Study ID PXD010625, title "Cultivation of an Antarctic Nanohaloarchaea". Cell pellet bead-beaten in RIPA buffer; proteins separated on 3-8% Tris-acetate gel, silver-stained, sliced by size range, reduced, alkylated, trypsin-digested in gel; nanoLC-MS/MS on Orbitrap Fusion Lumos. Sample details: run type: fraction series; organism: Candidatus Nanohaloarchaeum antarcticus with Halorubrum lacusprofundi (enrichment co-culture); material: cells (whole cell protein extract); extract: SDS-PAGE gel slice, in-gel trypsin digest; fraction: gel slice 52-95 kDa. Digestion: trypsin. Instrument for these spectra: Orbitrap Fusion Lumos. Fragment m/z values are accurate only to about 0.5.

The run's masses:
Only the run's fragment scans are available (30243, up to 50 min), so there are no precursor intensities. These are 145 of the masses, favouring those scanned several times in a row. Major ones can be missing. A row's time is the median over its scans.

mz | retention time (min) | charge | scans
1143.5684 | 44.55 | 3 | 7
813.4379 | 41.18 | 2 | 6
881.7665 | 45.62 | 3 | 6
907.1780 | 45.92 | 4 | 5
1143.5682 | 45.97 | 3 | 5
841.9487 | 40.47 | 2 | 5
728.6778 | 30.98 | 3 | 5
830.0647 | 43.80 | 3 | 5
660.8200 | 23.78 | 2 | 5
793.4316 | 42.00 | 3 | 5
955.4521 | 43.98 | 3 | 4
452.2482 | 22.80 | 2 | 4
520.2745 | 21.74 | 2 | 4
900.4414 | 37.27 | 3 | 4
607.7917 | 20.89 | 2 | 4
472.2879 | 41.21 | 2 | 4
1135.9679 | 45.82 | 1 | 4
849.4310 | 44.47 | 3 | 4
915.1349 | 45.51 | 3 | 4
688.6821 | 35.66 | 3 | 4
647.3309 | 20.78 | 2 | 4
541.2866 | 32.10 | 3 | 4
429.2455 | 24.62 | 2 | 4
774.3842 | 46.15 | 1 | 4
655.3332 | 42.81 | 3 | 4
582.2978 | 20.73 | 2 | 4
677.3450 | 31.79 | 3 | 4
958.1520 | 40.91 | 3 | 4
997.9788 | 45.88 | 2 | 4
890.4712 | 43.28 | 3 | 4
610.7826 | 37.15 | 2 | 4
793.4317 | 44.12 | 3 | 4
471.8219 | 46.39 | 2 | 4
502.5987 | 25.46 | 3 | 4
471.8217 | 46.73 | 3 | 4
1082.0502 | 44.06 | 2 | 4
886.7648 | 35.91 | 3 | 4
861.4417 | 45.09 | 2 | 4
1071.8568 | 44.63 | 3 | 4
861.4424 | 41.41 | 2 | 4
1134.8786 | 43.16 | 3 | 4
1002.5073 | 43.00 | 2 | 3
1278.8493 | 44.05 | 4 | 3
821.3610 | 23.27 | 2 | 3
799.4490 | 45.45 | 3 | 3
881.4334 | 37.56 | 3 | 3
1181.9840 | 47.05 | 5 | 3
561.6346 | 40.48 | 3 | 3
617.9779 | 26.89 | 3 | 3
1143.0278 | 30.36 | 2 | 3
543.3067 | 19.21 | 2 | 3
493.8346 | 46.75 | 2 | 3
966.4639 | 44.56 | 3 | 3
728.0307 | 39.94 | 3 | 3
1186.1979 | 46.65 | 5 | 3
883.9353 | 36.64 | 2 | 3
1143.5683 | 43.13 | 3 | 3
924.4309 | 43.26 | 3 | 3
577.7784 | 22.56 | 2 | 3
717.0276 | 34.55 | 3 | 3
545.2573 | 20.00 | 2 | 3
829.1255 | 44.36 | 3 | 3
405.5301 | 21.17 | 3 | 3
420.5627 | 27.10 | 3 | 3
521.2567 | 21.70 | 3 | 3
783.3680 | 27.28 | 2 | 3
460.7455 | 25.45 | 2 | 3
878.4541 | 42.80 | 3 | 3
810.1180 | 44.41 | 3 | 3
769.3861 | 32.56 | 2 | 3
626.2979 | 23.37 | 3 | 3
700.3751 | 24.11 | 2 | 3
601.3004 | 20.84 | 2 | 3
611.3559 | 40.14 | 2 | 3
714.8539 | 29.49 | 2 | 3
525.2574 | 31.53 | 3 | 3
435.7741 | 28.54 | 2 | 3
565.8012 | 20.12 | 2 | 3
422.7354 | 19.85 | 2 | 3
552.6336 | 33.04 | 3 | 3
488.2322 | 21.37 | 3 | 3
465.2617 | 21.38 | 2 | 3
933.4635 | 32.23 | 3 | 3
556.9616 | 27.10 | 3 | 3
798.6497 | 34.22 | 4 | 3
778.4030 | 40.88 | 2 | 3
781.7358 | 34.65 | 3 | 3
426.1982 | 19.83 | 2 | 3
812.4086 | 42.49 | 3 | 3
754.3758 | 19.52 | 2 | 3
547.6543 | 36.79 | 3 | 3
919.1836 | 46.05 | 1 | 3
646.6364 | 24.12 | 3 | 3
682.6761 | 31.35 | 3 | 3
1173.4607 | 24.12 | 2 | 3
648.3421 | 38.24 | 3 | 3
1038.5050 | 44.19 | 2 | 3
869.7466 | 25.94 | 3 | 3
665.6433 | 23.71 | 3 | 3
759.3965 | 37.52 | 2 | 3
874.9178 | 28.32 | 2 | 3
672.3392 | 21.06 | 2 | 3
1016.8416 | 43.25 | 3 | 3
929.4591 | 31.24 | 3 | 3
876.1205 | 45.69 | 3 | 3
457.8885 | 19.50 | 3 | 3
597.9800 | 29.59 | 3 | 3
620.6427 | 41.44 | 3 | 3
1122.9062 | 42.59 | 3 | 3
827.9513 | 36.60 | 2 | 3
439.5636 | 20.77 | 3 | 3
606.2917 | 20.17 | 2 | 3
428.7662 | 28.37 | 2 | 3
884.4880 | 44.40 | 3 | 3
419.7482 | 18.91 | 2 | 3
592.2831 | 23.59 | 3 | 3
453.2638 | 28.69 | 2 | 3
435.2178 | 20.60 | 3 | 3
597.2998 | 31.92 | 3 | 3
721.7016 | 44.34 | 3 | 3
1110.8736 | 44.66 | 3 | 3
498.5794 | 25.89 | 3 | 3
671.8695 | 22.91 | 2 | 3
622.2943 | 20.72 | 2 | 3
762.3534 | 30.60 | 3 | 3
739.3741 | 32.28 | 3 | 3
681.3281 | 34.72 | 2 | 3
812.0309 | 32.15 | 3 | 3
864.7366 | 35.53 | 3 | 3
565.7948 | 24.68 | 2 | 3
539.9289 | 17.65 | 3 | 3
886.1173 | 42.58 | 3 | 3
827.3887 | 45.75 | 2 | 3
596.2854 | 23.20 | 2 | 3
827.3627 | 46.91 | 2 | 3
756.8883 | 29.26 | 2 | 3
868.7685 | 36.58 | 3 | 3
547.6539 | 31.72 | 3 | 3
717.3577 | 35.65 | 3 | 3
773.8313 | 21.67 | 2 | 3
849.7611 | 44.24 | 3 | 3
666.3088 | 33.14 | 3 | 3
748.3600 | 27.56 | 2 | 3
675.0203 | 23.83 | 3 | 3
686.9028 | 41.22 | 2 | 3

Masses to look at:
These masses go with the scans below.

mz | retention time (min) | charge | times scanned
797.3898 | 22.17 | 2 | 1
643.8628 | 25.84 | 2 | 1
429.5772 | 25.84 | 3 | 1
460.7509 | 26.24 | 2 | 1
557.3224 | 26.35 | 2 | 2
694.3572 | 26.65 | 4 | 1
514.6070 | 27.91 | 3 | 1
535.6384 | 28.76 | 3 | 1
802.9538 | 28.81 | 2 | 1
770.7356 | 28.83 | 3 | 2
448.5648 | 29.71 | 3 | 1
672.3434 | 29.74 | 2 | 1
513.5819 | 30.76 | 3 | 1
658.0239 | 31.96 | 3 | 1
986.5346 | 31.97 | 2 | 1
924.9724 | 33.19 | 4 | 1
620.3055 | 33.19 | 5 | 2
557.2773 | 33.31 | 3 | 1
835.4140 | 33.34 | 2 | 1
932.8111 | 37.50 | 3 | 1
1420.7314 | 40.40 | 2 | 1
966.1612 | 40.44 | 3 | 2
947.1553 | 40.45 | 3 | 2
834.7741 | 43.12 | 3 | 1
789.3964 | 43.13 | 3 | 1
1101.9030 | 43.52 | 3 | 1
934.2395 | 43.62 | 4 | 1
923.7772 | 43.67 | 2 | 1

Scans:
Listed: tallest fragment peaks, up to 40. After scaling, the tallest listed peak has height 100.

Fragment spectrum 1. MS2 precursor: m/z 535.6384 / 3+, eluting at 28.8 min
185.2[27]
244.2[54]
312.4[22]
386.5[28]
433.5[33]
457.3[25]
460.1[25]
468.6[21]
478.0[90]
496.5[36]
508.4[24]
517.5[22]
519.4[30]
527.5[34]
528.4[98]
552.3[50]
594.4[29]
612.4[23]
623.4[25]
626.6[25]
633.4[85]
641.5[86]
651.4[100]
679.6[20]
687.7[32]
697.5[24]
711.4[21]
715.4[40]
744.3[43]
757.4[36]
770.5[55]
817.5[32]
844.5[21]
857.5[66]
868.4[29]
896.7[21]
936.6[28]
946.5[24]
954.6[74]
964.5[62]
Annotation:
m/z 185.2: a_2
m/z 244.2: y_2
m/z 457.3: y_4
m/z 478.0: y_9 2+
m/z 527.5: y_10 2+
m/z 528.4: y_5
m/z 552.3: b_5
m/z 633.4: b_6-H2O
m/z 641.5: y_6
m/z 651.4: b_6
m/z 770.5: y_7
m/z 857.5: y_8
m/z 936.6: y_9-H2O or a_9
m/z 946.5: b_9-H2O
m/z 954.6: y_9
m/z 964.5: b_9
Suggested sequence: VITHTVPSELANVPK (0.99)

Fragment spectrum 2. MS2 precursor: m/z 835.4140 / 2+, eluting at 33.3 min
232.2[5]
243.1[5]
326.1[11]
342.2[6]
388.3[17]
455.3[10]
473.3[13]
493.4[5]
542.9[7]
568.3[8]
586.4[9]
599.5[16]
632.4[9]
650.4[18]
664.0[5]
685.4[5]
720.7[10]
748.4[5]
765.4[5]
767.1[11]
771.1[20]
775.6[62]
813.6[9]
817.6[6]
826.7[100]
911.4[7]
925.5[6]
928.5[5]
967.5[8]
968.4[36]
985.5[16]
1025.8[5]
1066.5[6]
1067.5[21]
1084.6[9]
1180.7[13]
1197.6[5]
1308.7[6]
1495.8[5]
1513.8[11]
Annotation:
m/z 232.2: y_2
m/z 326.1: b_3-H2O
m/z 388.3: y_3
m/z 455.3: b_4-H2O
m/z 473.3: b_4
m/z 493.4: y_8 2+
m/z 542.9: y_9 2+
m/z 568.3: b_5-H2O
m/z 586.4: b_5
m/z 599.5: y_10 2+
m/z 632.4: y_5-H2O
m/z 650.4: y_5
m/z 664.0: y_11 2+
m/z 685.4: b_6
m/z 720.7: y_12 2+
m/z 765.4: y_6
m/z 771.1: y_13 2+
m/z 826.7: prec-H2O 2+
m/z 911.4: y_7-NH3
m/z 928.5: y_7
m/z 967.5: y_8-H2O
m/z 968.4: y_8-NH3
m/z 985.5: y_8
m/z 1066.5: y_9-H2O
m/z 1067.5: y_9-NH3
m/z 1084.6: y_9
m/z 1180.7: y_10-NH3
m/z 1197.6: y_10
m/z 1308.7: y_11-H2O
m/z 1495.8: b_13
Suggested sequence: ETLELVGYDFDRGR (0.99)

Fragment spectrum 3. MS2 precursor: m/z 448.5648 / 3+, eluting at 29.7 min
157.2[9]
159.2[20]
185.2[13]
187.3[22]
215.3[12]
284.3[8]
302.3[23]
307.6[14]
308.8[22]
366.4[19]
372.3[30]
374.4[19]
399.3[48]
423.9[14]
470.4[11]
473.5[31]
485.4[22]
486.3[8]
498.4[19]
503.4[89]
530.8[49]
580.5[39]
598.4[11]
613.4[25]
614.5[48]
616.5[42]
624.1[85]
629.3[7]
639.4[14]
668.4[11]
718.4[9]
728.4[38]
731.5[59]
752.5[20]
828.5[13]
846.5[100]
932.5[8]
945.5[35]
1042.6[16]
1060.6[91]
Annotation:
m/z 157.2: a_2
m/z 185.2: b_2
m/z 284.3: b_3
m/z 307.6: b_6 2+
m/z 308.8: y_5 2+
m/z 366.4: y_6 2+
m/z 374.4: y_3
m/z 399.3: b_4
m/z 423.9: y_7 2+
m/z 470.4: a_5
m/z 473.5: y_8 2+
m/z 485.4: y_4-H2O
m/z 498.4: b_5
m/z 503.4: y_4
m/z 530.8: y_9 2+
m/z 580.5: y_10 2+
m/z 598.4: y_5-H2O
m/z 613.4: b_6
m/z 616.5: y_5
m/z 624.1: y_11 2+
m/z 728.4: b_7
m/z 731.5: y_6
m/z 828.5: y_7-H2O
m/z 846.5: y_7
m/z 945.5: y_8
m/z 1042.6: y_9-H2O
m/z 1060.6: y_9
Suggested sequence: PSVDVDDIERAK (0.99)

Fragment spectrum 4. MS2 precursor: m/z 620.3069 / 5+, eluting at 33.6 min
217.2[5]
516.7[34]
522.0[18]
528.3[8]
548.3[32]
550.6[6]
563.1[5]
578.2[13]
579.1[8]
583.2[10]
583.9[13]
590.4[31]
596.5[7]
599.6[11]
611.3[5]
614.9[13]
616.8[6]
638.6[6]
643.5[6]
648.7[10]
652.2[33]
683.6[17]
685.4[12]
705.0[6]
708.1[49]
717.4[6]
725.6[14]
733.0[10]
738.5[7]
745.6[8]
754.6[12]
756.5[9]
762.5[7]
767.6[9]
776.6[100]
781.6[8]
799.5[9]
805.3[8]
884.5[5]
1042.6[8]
Annotation:
m/z 516.7: y_13 3+
m/z 522.0: y_9 2+
m/z 548.3: y_4
m/z 599.6: b_15 3+
m/z 614.9: b_10 2+
m/z 616.8: prec-H2O 5+
m/z 648.7: b_16 3+
m/z 652.2: y_11 2+
m/z 685.4: y_5
m/z 708.1: b_12 2+
m/z 717.4: b_6
m/z 725.6: y_12 2+
m/z 738.5: y_6-H2O
m/z 756.5: y_6
m/z 767.6: b_13-H2O 2+
m/z 776.6: b_13 2+
m/z 781.6: b_20 3+
m/z 805.3: b_21 3+
m/z 884.5: y_7
m/z 1042.6: y_9
Suggested sequence: ADNRMEILERADHPFFLGTQAHPEFR (0.99)

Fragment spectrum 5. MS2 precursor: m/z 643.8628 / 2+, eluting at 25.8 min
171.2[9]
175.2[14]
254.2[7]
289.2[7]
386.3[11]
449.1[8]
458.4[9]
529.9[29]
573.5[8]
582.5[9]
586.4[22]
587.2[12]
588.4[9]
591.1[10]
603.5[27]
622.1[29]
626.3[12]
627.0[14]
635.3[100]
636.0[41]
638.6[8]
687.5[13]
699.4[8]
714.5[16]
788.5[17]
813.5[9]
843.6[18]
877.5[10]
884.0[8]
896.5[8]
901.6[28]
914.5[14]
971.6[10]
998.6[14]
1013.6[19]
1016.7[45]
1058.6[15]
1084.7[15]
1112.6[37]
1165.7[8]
Annotation:
m/z 175.2: y_1
m/z 254.2: b_2-NH3
m/z 386.3: b_3
m/z 587.2: y_10 2+
m/z 588.4: y_5
m/z 635.3: prec-H2O 2+
m/z 687.5: y_6
m/z 699.4: b_6
m/z 788.5: y_7
m/z 813.5: b_7
m/z 896.5: b_8-H2O
m/z 901.6: y_8
m/z 914.5: b_8
m/z 998.6: y_9-H2O
m/z 1013.6: b_9
m/z 1016.7: y_9
m/z 1084.7: a_10
m/z 1112.6: b_10
Suggested sequence: NRDLTVNTVVR (0.99)

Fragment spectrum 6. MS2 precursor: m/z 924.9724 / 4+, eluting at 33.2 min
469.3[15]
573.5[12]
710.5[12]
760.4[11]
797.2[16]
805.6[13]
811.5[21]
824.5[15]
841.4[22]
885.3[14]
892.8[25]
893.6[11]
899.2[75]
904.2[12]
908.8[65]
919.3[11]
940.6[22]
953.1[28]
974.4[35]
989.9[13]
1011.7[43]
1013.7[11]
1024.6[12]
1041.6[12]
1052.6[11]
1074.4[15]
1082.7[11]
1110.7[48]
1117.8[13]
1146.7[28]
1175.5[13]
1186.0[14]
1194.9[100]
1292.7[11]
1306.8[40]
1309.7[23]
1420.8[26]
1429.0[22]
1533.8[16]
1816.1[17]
Annotation:
m/z 797.2: y_23 3+
m/z 811.5: y_7
m/z 824.5: b_8-NH3
m/z 841.4: b_8
m/z 908.8: y_17 2+
m/z 940.6: y_8
m/z 953.1: y_27 3+
m/z 974.4: y_18 2+
m/z 1011.7: y_9
m/z 1074.4: y_20 2+
m/z 1082.7: b_21 2+
m/z 1110.7: y_10
m/z 1117.8: y_21 2+
m/z 1194.9: y_23 2+
m/z 1292.7: b_12-NH3
m/z 1306.8: y_12
m/z 1309.7: b_12
m/z 1420.8: y_13
m/z 1429.0: y_27 2+
m/z 1533.8: y_14
m/z 1816.1: y_17
Suggested sequence: NGLGEIEQPENQPGSSIMPGKINPVVAESVNQVHK (0.90)

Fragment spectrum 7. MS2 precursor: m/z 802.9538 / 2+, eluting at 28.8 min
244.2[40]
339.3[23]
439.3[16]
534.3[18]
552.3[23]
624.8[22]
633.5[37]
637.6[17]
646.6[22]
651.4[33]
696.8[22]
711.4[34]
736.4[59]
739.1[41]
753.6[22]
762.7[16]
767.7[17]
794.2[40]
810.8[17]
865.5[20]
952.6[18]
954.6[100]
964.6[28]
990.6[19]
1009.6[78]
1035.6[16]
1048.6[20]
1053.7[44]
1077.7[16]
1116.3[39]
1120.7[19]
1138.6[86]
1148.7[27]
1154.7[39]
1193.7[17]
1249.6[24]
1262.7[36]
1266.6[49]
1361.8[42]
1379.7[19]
Same neutral mass as scan 1, in a different charge state and at about the same time. The peaks in common include scan 1's b_5, b_6, b_9, y_2 and y_9.
Annotation:
m/z 244.2: y_2
m/z 439.3: y_4-H2O
m/z 534.3: b_5-H2O
m/z 552.3: b_5
m/z 633.5: b_6-H2O
m/z 637.6: y_12-H2O 2+
m/z 646.6: y_12 2+
m/z 651.4: b_6
m/z 696.8: y_13 2+
m/z 753.6: y_14 2+
m/z 794.2: prec-H2O 2+
m/z 954.6: y_9
m/z 964.6: b_9
m/z 1035.6: y_10-H2O
m/z 1053.7: y_10
m/z 1077.7: b_10
m/z 1120.7: a_11
m/z 1148.7: b_11
m/z 1154.7: y_11
m/z 1262.7: b_12
m/z 1361.8: b_13
Suggested sequence: VITHTVPSELANVPK (0.99)

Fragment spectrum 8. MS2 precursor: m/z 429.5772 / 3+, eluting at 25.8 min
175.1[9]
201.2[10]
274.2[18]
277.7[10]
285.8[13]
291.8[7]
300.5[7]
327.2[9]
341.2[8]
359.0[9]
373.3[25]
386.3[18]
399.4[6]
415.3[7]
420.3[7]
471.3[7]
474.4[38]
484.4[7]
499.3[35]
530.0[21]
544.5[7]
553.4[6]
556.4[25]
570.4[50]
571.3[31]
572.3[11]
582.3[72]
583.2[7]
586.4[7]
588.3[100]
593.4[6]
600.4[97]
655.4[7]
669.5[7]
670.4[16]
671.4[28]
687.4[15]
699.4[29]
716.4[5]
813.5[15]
The same neutral mass as scan 5, in a different charge state and at about the same time. Recurring here: scan 5's b_6, b_7, y_1, y_5 and y_6.
Annotation:
m/z 175.1: y_1
m/z 274.2: y_2
m/z 285.8: y_5-H2O 2+
m/z 291.8: b_5-H2O 2+
m/z 341.2: b_6-H2O 2+
m/z 373.3: y_3
m/z 471.3: a_4
m/z 474.4: y_4
m/z 499.3: b_4
m/z 582.3: b_5-H2O
m/z 583.2: b_5-H2O isotope
m/z 588.3: y_5
m/z 600.4: b_5
m/z 669.5: y_6-H2O
m/z 670.4: y_6-NH3
m/z 687.4: y_6
m/z 699.4: b_6
m/z 813.5: b_7
Suggested sequence: NRDLTVNTVVR (0.99)

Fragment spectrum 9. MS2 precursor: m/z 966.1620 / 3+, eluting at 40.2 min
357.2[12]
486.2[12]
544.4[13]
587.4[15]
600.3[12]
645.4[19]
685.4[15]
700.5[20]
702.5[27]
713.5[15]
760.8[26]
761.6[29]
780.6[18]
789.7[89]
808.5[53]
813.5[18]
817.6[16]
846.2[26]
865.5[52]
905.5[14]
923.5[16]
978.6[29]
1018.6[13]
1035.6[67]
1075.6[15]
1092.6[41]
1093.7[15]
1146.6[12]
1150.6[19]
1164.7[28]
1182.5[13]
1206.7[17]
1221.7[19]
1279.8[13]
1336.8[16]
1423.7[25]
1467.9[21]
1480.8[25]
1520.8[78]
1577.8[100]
Annotation: none
Suggested sequence: no confident match

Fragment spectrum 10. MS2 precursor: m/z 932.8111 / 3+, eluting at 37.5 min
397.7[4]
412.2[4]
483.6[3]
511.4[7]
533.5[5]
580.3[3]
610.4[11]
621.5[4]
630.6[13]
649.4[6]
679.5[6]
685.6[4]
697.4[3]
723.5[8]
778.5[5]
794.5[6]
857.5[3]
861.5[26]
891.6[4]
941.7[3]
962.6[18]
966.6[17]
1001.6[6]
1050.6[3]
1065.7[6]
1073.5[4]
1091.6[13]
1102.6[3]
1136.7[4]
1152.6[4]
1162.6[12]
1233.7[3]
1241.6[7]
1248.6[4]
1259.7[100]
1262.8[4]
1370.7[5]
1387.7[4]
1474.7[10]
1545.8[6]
Annotation:
m/z 580.3: b_7-H2O
m/z 630.6: y_11 2+
m/z 649.4: y_5
m/z 679.5: b_8-H2O
m/z 697.4: b_8
m/z 778.5: b_9-H2O
m/z 861.5: y_7
m/z 891.6: b_10-H2O
m/z 962.6: y_8
m/z 1050.6: y_20 2+
m/z 1065.7: b_23-H2O 2+
m/z 1073.5: y_9-H2O
m/z 1091.6: y_9
m/z 1152.6: b_13
m/z 1162.6: y_10
m/z 1233.7: b_14-H2O
m/z 1241.6: y_11-H2O
m/z 1259.7: y_11
m/z 1370.7: y_12-NH3
m/z 1387.7: y_12
m/z 1474.7: y_13
m/z 1545.8: y_14
Suggested sequence: SVPVGSAVVLAGDVASQPAETPDELMTR (0.90)

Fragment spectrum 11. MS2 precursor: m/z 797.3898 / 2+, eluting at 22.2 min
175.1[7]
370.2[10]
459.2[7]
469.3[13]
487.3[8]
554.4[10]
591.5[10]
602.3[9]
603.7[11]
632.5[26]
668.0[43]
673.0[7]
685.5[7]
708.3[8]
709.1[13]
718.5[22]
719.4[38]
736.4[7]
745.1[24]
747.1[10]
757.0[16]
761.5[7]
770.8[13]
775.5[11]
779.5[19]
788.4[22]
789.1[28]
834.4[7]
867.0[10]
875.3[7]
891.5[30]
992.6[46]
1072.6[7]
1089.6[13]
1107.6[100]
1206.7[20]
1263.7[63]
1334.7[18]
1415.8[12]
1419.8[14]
Annotation:
m/z 175.1: y_1
m/z 370.2: b_5-H2O
m/z 459.2: a_6
m/z 469.3: b_6-H2O
m/z 487.3: b_6
m/z 554.4: y_10 2+
m/z 591.5: y_5
m/z 602.3: b_7
m/z 603.7: y_11 2+
m/z 632.5: y_12 2+
m/z 668.0: y_13 2+
m/z 685.5: b_8-H2O
m/z 718.5: y_14 2+
m/z 719.4: y_6
m/z 747.1: y_15 2+
m/z 788.4: prec-H2O 2+
m/z 834.4: y_7
m/z 875.3: b_10
m/z 891.5: y_8
m/z 992.6: y_9
m/z 1072.6: b_12-H2O
m/z 1089.6: y_10-H2O
m/z 1107.6: y_10
m/z 1206.7: y_11
m/z 1263.7: y_12
m/z 1334.7: y_13
m/z 1419.8: b_15
Suggested sequence: TGTAGVDTGDKSTLDR (0.99)

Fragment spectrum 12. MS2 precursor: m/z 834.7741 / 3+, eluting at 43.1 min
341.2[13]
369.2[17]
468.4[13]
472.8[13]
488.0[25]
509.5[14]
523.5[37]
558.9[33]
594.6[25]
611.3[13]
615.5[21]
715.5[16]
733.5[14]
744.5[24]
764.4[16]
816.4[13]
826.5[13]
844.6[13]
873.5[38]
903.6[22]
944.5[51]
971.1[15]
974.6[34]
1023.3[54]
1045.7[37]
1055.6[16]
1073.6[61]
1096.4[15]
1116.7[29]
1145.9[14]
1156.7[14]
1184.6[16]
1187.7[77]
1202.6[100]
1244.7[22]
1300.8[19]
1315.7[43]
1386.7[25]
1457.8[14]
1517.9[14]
Annotation:
m/z 369.2: y_3
m/z 468.4: y_4
m/z 472.8: y_8 2+
m/z 488.0: b_11 2+
m/z 523.5: b_12 2+
m/z 558.9: b_13 2+
m/z 594.6: b_14 2+
m/z 615.5: y_5
m/z 715.5: b_16 2+ or b_8-H2O
m/z 733.5: b_8
m/z 744.5: y_6
m/z 873.5: y_7
m/z 903.6: b_10
m/z 944.5: y_8
m/z 974.6: b_11
m/z 1045.7: b_12
m/z 1055.6: y_9-H2O
m/z 1073.6: y_9
m/z 1096.4: y_22 2+
m/z 1116.7: b_13
m/z 1145.9: y_23 2+
m/z 1184.6: y_10-H2O
m/z 1187.7: b_14
m/z 1202.6: y_10
m/z 1300.8: b_15
m/z 1315.7: y_11
m/z 1386.7: y_12
m/z 1457.8: y_13
Suggested sequence: VIVGGHGLGLAAAAIEEAEEFVHGR (0.99)

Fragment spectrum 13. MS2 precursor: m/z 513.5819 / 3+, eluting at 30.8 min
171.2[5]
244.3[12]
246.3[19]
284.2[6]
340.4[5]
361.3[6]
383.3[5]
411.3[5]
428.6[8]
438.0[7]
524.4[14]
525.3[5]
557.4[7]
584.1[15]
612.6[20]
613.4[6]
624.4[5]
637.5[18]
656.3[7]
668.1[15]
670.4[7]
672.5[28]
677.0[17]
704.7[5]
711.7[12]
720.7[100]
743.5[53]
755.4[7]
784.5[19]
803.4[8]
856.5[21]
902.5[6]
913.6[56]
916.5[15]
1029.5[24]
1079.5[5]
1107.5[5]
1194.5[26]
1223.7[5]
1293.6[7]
Annotation:
m/z 246.3: y_2
m/z 361.3: y_3
m/z 524.4: y_4
m/z 525.3: y_4 isotope
m/z 584.1: y_9 2+
m/z 612.6: y_10 2+
m/z 624.4: b_6
m/z 637.5: y_5
m/z 668.1: y_11-H2O 2+
m/z 677.0: y_11 2+
m/z 711.7: y_12-H2O 2+ or y_12-NH3 2+
m/z 720.7: y_12 2+
m/z 755.4: b_7
m/z 784.5: y_6
m/z 902.5: b_8
m/z 1029.5: y_8
m/z 1223.7: y_10
m/z 1293.6: b_11
Suggested sequence: VSEGHNMFLYDVK (0.99)

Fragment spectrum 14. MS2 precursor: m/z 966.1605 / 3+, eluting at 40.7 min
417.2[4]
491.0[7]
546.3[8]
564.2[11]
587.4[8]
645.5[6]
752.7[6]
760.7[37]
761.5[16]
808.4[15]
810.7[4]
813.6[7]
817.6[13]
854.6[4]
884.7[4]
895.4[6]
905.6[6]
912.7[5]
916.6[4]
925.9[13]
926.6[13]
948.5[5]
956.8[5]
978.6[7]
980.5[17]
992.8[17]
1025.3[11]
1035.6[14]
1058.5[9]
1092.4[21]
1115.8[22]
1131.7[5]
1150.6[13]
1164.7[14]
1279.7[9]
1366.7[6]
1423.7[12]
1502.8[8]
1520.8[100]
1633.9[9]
Annotation:
m/z 417.2: b_3-H2O
m/z 491.0: b_8 2+
m/z 546.3: b_4-H2O
m/z 564.2: b_4
m/z 645.5: y_6
m/z 760.7: y_15 2+
m/z 808.4: y_7
m/z 817.6: y_16 2+
m/z 905.6: b_7-H2O
m/z 978.6: y_9
m/z 980.5: b_8
m/z 1035.6: y_10
m/z 1150.6: b_10
m/z 1164.7: y_11
m/z 1279.7: y_12
m/z 1366.7: y_13
m/z 1423.7: y_14
m/z 1502.8: y_15-H2O
m/z 1520.8: y_15
m/z 1633.9: y_16
Suggested sequence: [Carbamidomethyl]-IYTEPVYGLGILPGSDEGGIYTLNAAR (0.75); else something else (0.25)

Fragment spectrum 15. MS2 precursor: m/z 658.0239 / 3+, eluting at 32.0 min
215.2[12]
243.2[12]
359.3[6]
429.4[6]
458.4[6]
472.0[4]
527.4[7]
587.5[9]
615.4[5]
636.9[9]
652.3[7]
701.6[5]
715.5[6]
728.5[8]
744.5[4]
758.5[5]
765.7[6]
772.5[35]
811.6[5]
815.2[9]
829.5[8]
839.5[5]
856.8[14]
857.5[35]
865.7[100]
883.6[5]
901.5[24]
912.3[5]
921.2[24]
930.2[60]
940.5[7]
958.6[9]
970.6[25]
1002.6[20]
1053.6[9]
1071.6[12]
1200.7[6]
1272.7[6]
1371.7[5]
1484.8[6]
Annotation:
m/z 215.2: a_2
m/z 243.2: b_2
m/z 359.3: y_3
m/z 429.4: b_7 2+
m/z 458.4: y_4
m/z 527.4: b_9-H2O 2+
m/z 587.5: y_5
m/z 652.3: prec-H2O 3+
m/z 715.5: y_6
m/z 728.5: b_6
m/z 765.7: y_13 2+
m/z 772.5: y_7
m/z 815.2: y_14 2+
m/z 829.5: a_7
m/z 839.5: b_7-H2O
m/z 856.8: y_15-H2O 2+
m/z 857.5: b_7
m/z 865.7: y_15 2+
m/z 883.6: y_8-H2O
m/z 901.5: y_8
m/z 921.2: y_16-H2O 2+
m/z 930.2: y_16 2+
m/z 970.6: b_8
m/z 1002.6: y_9
m/z 1053.6: b_9-H2O
m/z 1071.6: b_9
m/z 1200.7: b_10
Suggested sequence: IETVREELTEGQEVLVK (0.99)

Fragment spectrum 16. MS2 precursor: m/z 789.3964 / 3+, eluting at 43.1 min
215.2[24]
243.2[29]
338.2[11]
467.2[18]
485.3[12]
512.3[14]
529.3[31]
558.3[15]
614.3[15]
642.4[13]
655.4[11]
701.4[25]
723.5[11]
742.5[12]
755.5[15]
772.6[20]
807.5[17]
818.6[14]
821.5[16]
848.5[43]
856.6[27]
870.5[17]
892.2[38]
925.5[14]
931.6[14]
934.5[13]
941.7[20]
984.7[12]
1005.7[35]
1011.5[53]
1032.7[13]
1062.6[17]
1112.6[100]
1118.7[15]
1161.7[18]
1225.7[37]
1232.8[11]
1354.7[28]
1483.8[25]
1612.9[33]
Annotation:
m/z 215.2: a_2
m/z 243.2: b_2
m/z 338.2: b_3-H2O
m/z 467.2: b_4-H2O
m/z 485.3: b_4
m/z 614.3: y_6
m/z 655.4: b_6
m/z 701.4: y_7
m/z 742.5: y_13 2+
m/z 848.5: y_8
m/z 856.6: y_15 2+
m/z 892.2: y_16 2+
m/z 941.7: y_17 2+
m/z 984.7: a_9
m/z 1005.7: y_18 2+
m/z 1011.5: y_9
m/z 1062.6: y_19 2+
m/z 1112.6: y_10
m/z 1225.7: y_11
m/z 1354.7: y_12
m/z 1483.8: y_13
m/z 1612.9: y_14
Suggested sequence: ELLEVAVEEEITYFSTHASAK (0.99)

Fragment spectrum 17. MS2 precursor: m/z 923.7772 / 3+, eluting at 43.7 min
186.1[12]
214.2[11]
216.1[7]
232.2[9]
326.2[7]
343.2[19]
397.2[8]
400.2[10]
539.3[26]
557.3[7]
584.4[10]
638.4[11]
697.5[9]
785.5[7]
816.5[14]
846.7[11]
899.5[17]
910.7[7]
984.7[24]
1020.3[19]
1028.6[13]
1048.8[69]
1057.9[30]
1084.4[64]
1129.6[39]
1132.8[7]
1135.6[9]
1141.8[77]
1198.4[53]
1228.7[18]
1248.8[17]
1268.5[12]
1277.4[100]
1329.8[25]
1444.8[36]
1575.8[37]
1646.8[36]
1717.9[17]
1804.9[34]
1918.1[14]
Annotation:
m/z 214.2: y_2-H2O
m/z 216.1: b_2
m/z 232.2: y_2
m/z 400.2: y_4-H2O
m/z 539.3: b_11 2+
m/z 584.4: b_6-H2O
m/z 816.5: y_8
m/z 846.7: y_16 2+
m/z 984.7: y_18 2+
m/z 1020.3: y_19 2+
m/z 1048.8: y_20 2+
m/z 1084.4: y_21 2+
m/z 1135.6: y_11
m/z 1141.8: y_22 2+
m/z 1198.4: y_23 2+
m/z 1248.8: y_24 2+
m/z 1277.4: y_25 2+
Suggested sequence: SQGTLDAGAFEATLRDFGDLVEGADGR at M+1 (0.99)

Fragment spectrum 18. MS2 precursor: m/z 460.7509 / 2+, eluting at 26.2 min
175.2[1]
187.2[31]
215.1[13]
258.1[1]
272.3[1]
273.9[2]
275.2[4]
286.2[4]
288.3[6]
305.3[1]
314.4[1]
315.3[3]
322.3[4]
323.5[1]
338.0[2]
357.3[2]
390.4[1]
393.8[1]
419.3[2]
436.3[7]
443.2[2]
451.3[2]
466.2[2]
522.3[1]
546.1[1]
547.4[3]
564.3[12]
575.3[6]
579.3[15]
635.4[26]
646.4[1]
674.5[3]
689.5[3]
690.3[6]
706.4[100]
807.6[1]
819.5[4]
Annotation:
m/z 175.2: y_1
m/z 187.2: a_2
m/z 215.1: b_2
m/z 286.2: b_3
m/z 436.3: y_3
m/z 547.4: y_4-NH3
m/z 564.3: y_4
m/z 635.4: y_5
m/z 689.5: y_6-NH3
m/z 706.4: y_6
m/z 819.5: y_7
Suggested sequence: TLAAQFNR (0.99)

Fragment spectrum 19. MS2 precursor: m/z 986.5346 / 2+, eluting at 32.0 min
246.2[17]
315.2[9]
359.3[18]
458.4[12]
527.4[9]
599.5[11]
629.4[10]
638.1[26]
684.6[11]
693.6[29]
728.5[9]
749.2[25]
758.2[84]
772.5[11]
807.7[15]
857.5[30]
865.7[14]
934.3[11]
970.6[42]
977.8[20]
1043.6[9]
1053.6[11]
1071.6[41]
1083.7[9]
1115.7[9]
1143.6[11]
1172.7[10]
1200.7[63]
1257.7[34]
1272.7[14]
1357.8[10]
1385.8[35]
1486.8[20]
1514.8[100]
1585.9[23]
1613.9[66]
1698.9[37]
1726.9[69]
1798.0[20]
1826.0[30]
The same neutral mass as scan 15, at another charge and at about the same time. The peaks in common include that scan's b_7, b_8, b_9, b_10, y_3, y_4, y_7 and y_15 2+.
Annotation:
m/z 246.2: y_2
m/z 359.3: y_3
m/z 458.4: y_4
m/z 599.5: b_5
m/z 629.4: b_11 2+
m/z 693.6: b_12 2+
m/z 728.5: b_6
m/z 758.2: b_13 2+
m/z 772.5: y_7
m/z 807.7: b_14 2+
m/z 857.5: b_7
m/z 865.7: y_15 2+
m/z 970.6: b_8
m/z 977.8: prec-H2O 2+
m/z 1043.6: a_9
m/z 1053.6: b_9-H2O
m/z 1071.6: b_9
m/z 1115.7: y_10
m/z 1172.7: a_10
m/z 1200.7: b_10
m/z 1257.7: b_11
m/z 1357.8: a_12
m/z 1385.8: b_12
m/z 1486.8: a_13
m/z 1514.8: b_13
m/z 1585.9: a_14
m/z 1613.9: b_14
m/z 1698.9: a_15
m/z 1726.9: b_15
m/z 1798.0: a_16
m/z 1826.0: b_16
Suggested sequence: IETVREELTEGQEVLVK (0.99)

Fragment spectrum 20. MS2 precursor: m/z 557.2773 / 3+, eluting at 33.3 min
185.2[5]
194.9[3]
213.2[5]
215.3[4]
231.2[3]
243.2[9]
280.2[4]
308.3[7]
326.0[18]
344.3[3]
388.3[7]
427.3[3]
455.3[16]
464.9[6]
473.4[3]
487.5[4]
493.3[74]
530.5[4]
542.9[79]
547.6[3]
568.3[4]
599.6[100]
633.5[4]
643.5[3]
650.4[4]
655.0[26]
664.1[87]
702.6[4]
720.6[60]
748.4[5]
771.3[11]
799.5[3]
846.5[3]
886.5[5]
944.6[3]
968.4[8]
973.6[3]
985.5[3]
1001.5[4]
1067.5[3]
Same neutral mass as scan 2, in a different charge state and at about the same time. Shared peaks include that scan's y_5, y_8, y_8 2+, y_9 2+, y_10 2+, y_11 2+, y_12 2+ and y_13 2+.
Annotation:
m/z 213.2: b_2-H2O
m/z 231.2: b_2
m/z 243.2: y_4-H2O 2+
m/z 326.0: y_5 2+ or b_3-H2O
m/z 344.3: b_3
m/z 388.3: y_3
m/z 455.3: b_4-H2O
m/z 464.9: y_7 2+
m/z 473.4: b_4
m/z 493.3: y_8 2+
m/z 542.9: y_9 2+
m/z 568.3: b_5-H2O
m/z 599.6: y_10 2+
m/z 650.4: y_5
m/z 655.0: y_11-H2O 2+
m/z 664.1: y_11 2+
m/z 720.6: y_12 2+
m/z 771.3: y_13 2+
m/z 968.4: y_8-NH3
m/z 985.5: y_8
m/z 1067.5: y_9-NH3
Suggested sequence: ETLELVGYDFDRGR (0.99)

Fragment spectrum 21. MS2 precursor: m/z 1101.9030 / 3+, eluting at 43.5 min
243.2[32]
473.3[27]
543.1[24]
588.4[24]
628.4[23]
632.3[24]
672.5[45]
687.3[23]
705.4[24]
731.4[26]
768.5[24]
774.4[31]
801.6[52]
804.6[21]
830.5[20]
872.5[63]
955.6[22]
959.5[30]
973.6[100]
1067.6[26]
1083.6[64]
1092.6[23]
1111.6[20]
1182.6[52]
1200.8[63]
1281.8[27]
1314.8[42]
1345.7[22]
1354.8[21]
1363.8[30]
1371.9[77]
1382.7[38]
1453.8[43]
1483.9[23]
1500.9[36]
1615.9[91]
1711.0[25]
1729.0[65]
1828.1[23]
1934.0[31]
Annotation:
m/z 243.2: b_2
m/z 473.3: b_4-H2O
m/z 672.5: y_6
m/z 687.3: b_6-H2O
m/z 705.4: b_6
m/z 801.6: y_7
m/z 804.6: b_7
m/z 872.5: y_8
m/z 955.6: y_9-H2O
m/z 973.6: y_9
m/z 1083.6: y_20-H2O 2+ or y_10-H2O
m/z 1092.6: y_20 2+ or a_11
m/z 1200.8: y_11
m/z 1314.8: y_12
m/z 1345.7: b_13-H2O
m/z 1354.8: y_13-NH3
m/z 1363.8: b_13
m/z 1371.9: y_13
m/z 1483.9: y_14-NH3
m/z 1500.9: y_14
m/z 1615.9: y_15
m/z 1711.0: y_16-H2O
m/z 1729.0: y_16
m/z 1828.1: y_17
Suggested sequence: ELTFVDVGTGTNELVLDEGNVQTAESLLLAR (0.99)

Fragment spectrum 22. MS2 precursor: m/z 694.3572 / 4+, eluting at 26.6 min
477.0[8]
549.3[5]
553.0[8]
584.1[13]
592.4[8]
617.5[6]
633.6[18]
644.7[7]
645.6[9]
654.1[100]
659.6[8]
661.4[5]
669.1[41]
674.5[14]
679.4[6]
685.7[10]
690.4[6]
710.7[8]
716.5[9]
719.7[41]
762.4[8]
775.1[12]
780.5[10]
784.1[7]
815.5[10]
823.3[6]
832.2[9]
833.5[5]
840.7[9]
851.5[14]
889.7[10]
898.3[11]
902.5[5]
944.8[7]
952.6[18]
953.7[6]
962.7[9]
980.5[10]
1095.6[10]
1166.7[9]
Annotation:
m/z 477.0: y_8 2+
m/z 584.1: y_10 2+
m/z 592.4: b_5
m/z 617.5: y_5
m/z 633.6: y_11 2+
m/z 654.1: b_18 3+
m/z 661.4: b_6-H2O
m/z 669.1: y_12 2+
m/z 679.4: b_6
m/z 716.5: y_6
m/z 719.7: y_13 2+
m/z 762.4: b_7-H2O
m/z 780.5: b_7
m/z 815.5: y_7
m/z 833.5: b_8-H2O
m/z 840.7: y_15 2+
m/z 851.5: b_8
m/z 898.3: y_16 2+
m/z 952.6: y_8
m/z 962.7: y_17 2+
m/z 980.5: b_9 or b_18 2+
m/z 1095.6: b_10
m/z 1166.7: y_10
Suggested sequence: KSQTFSTAEDNQTAVTIHVVQGERK (0.99)

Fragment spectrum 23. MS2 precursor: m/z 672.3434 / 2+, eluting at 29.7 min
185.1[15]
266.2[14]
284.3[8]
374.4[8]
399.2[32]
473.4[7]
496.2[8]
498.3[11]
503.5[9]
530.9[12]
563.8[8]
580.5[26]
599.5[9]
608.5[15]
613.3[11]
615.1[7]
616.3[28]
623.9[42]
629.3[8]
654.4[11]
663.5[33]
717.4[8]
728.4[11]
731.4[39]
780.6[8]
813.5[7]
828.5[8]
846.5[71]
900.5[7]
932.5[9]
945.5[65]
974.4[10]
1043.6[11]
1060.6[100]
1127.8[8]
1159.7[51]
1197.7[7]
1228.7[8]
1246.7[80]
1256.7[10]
The same neutral mass as scan 3, in a different charge state and at about the same time. The peaks in common include that scan's y_6, y_7, y_8, y_8 2+, y_9, y_9 2+, y_10 2+ and y_11 2+.
Annotation:
m/z 185.1: b_2
m/z 266.2: b_3-H2O
m/z 284.3: b_3
m/z 374.4: y_3
m/z 399.2: b_4
m/z 473.4: y_8 2+
m/z 498.3: b_5
m/z 503.5: y_4
m/z 530.9: y_9 2+
m/z 563.8: b_10 2+
m/z 580.5: y_10 2+
m/z 599.5: b_11 2+ or y_5-NH3
m/z 613.3: b_6
m/z 615.1: y_11-H2O 2+
m/z 616.3: y_5
m/z 623.9: y_11 2+
m/z 663.5: prec-H2O 2+
m/z 728.4: b_7
m/z 731.4: y_6
m/z 813.5: a_8
m/z 828.5: y_7-H2O
m/z 846.5: y_7
m/z 945.5: y_8
m/z 1043.6: y_9-NH3
m/z 1060.6: y_9
m/z 1159.7: y_10
m/z 1197.7: b_11
m/z 1228.7: y_11-H2O
m/z 1246.7: y_11
Suggested sequence: PSVDVDDIERAK (0.99)

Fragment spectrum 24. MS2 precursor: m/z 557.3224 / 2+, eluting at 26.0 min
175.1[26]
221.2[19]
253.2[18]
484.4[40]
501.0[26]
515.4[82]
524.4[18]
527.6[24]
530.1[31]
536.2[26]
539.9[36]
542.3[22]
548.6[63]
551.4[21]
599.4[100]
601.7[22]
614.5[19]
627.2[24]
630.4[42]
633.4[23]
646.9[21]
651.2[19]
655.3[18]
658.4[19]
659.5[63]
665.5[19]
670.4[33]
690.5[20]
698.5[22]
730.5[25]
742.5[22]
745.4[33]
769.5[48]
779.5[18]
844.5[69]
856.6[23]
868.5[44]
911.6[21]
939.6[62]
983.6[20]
Annotation:
m/z 175.1: y_1
m/z 253.2: b_2-NH3
m/z 484.4: b_4
m/z 501.0: y_9 2+
m/z 515.4: y_5
m/z 548.6: prec-H2O 2+
m/z 599.4: b_5
m/z 630.4: y_6
m/z 698.5: b_6
m/z 745.4: y_7
m/z 769.5: b_7
m/z 844.5: y_8
m/z 868.5: b_8
m/z 911.6: a_9
m/z 939.6: b_9
m/z 983.6: y_9-NH3
Suggested sequence: IRVDDVAVAR (0.99)

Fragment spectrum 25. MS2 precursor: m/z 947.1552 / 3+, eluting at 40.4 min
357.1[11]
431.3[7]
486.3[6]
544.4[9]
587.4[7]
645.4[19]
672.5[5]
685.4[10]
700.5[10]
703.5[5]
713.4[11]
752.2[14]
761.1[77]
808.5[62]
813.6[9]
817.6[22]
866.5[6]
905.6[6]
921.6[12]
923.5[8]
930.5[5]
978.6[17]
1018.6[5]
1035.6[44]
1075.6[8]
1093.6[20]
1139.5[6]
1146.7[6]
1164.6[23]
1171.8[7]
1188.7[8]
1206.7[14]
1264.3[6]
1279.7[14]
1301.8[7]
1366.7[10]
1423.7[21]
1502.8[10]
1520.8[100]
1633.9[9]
Annotation:
m/z 431.3: y_4
m/z 544.4: y_5
m/z 645.4: y_6
m/z 685.4: b_6-H2O
m/z 703.5: b_6
m/z 752.2: y_15-H2O 2+
m/z 761.1: y_15 2+
m/z 808.5: y_7
m/z 817.6: y_16 2+
m/z 866.5: b_7
m/z 905.6: b_8-H2O
m/z 921.6: y_8
m/z 923.5: b_8
m/z 978.6: y_9
m/z 1035.6: y_10
m/z 1075.6: b_10-H2O
m/z 1093.6: b_10
m/z 1139.5: b_22-H2O 2+
m/z 1146.7: y_11-H2O
m/z 1164.6: y_11
m/z 1188.7: b_11-H2O
m/z 1206.7: b_11
m/z 1279.7: y_12
m/z 1301.8: b_12-H2O
m/z 1366.7: y_13
m/z 1423.7: y_14
m/z 1502.8: y_15-H2O
m/z 1520.8: y_15
m/z 1633.9: y_16
Suggested sequence: IYTEPVYGLGILPGSDEGGIYTLNAAR (0.99)

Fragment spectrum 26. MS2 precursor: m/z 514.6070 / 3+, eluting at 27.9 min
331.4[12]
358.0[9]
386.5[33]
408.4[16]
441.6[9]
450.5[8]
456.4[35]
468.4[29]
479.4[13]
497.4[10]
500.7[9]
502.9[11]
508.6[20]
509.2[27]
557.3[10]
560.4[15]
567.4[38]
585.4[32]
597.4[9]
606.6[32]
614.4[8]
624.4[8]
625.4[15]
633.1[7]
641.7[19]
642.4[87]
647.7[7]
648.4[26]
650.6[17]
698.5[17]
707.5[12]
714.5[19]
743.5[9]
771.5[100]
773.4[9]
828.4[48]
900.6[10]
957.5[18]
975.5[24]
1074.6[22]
Annotation: none
Suggested sequence: not identified

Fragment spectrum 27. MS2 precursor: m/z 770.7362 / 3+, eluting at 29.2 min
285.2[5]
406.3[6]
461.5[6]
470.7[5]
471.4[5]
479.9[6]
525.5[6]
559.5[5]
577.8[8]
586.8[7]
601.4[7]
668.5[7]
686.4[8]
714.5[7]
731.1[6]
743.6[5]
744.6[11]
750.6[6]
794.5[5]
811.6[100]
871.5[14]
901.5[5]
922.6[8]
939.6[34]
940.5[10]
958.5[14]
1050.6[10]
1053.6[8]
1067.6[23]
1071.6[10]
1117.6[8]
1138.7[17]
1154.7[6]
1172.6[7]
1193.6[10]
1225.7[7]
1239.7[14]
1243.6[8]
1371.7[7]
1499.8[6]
Annotation:
m/z 285.2: b_2
m/z 406.3: y_7 2+
m/z 479.9: b_9 2+
m/z 577.8: b_11-H2O 2+
m/z 586.8: b_11 2+
m/z 601.4: y_5
m/z 686.4: b_6 or b_13 2+
m/z 714.5: y_6
m/z 743.6: b_7
m/z 750.6: b_14 2+
m/z 794.5: y_7-NH3
m/z 811.6: y_7
m/z 871.5: b_8
m/z 922.6: y_8-NH3
m/z 939.6: y_8
m/z 958.5: b_9
m/z 1050.6: y_9-NH3
m/z 1053.6: b_10-H2O
m/z 1067.6: y_9
m/z 1071.6: b_10
m/z 1138.7: y_10
m/z 1154.7: b_11-H2O
m/z 1172.6: b_11
m/z 1225.7: b_12-H2O
m/z 1239.7: y_11
m/z 1243.6: b_12
m/z 1371.7: b_13
m/z 1499.8: b_14
Suggested sequence: FHTQTAGQSLTAQQPLNNVVR (0.99)

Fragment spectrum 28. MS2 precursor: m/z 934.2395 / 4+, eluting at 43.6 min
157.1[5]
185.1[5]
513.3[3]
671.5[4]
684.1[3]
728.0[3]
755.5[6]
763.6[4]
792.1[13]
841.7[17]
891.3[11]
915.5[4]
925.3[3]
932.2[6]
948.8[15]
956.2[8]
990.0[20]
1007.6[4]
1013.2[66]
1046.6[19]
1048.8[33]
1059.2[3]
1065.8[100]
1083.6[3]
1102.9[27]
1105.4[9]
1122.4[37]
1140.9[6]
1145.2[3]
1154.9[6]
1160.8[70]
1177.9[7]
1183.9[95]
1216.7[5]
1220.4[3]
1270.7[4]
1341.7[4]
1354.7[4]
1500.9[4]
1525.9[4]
Annotation:
m/z 185.1: b_2
m/z 513.3: a_6
m/z 684.1: y_13 2+
m/z 728.0: b_16 2+
m/z 755.5: y_7
m/z 763.6: b_17 2+
m/z 792.1: y_15 2+
m/z 841.7: y_16 2+
m/z 891.3: y_17 2+
m/z 932.2: y_27 3+
m/z 948.8: y_18 2+
m/z 956.2: y_28 3+
m/z 990.0: y_29 3+
m/z 1013.2: y_19 2+
m/z 1046.6: y_31 3+
m/z 1048.8: y_20 2+
m/z 1102.9: y_33 3+
m/z 1105.4: y_21 2+
m/z 1122.4: y_34 3+
m/z 1140.9: y_22 2+
m/z 1354.7: b_29 2+
m/z 1525.9: b_17
Suggested sequence: ALAN[Deamidated]GLGVATAGRDDAAIAEDVVSEVAAVRDSLPVPSR (0.65); else something else (0.35)

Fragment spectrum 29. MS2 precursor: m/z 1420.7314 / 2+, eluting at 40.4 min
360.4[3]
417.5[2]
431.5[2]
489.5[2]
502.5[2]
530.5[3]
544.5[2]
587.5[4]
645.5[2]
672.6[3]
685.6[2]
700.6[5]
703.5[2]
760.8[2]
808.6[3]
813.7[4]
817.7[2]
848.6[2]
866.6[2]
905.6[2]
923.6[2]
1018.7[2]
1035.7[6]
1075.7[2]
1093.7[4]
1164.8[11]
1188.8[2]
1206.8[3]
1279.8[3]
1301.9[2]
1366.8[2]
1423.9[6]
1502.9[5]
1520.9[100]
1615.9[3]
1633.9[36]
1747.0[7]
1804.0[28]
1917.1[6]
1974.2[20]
Annotation:
m/z 360.4: b_3-H2O
m/z 489.5: b_4-H2O
m/z 544.5: y_5
m/z 587.5: b_5-NH3
m/z 645.5: y_6
m/z 685.6: b_6-H2O
m/z 703.5: b_6
m/z 808.6: y_7
m/z 848.6: b_7-H2O
m/z 866.6: b_7
m/z 905.6: b_8-H2O
m/z 923.6: b_8
m/z 1035.7: y_10
m/z 1075.7: b_10-H2O
m/z 1093.7: b_10
m/z 1164.8: y_11
m/z 1188.8: b_11-H2O
m/z 1206.8: b_11
m/z 1279.8: y_12
m/z 1301.9: b_12-H2O
m/z 1366.8: y_13
m/z 1423.9: y_14
m/z 1502.9: y_15-H2O
m/z 1520.9: y_15
m/z 1615.9: y_16-H2O
m/z 1633.9: y_16
m/z 1747.0: y_17
m/z 1804.0: y_18
m/z 1917.1: y_19
m/z 1974.2: y_20
Suggested sequence: IYTEPVYGLGILPGSDEGGIYTLNAAR at M+1 (0.99)

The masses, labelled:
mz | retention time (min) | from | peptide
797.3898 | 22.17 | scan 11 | TGTAGVDTGDKSTLDR
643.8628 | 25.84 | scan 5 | NRDLTVNTVVR
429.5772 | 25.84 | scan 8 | NRDLTVNTVVR
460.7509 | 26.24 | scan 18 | TLAAQFNR
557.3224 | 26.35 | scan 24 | IRVDDVAVAR
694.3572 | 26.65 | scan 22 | KSQTFSTAEDNQTAVTIHVVQGERK
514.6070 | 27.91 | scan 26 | unassigned
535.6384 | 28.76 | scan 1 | VITHTVPSELANVPK
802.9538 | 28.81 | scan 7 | VITHTVPSELANVPK
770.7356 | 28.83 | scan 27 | FHTQTAGQSLTAQQPLNNVVR
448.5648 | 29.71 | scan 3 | PSVDVDDIERAK
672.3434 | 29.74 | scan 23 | PSVDVDDIERAK
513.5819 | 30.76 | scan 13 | VSEGHNMFLYDVK
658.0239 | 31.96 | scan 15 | IETVREELTEGQEVLVK
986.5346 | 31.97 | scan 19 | IETVREELTEGQEVLVK
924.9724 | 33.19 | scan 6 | NGLGEIEQPENQPGSSIMPGKINPVVAESVNQVHK
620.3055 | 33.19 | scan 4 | ADNRMEILERADHPFFLGTQAHPEFR
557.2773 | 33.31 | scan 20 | ETLELVGYDFDRGR
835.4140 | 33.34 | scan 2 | ETLELVGYDFDRGR
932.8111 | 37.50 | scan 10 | SVPVGSAVVLAGDVASQPAETPDELMTR
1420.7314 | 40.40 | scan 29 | IYTEPVYGLGILPGSDEGGIYTLNAAR at M+1
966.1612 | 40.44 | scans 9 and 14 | [Carbamidomethyl]-IYTEPVYGLGILPGSDEGGIYTLNAAR (uncertain)
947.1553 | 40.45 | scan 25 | IYTEPVYGLGILPGSDEGGIYTLNAAR
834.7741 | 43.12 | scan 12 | VIVGGHGLGLAAAAIEEAEEFVHGR
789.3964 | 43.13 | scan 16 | ELLEVAVEEEITYFSTHASAK
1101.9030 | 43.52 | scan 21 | ELTFVDVGTGTNELVLDEGNVQTAESLLLAR
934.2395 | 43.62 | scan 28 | ALAN[Deamidated]GLGVATAGRDDAAIAEDVVSEVAAVRDSLPVPSR (uncertain)
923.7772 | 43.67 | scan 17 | SQGTLDAGAFEATLRDFGDLVEGADGR at M+1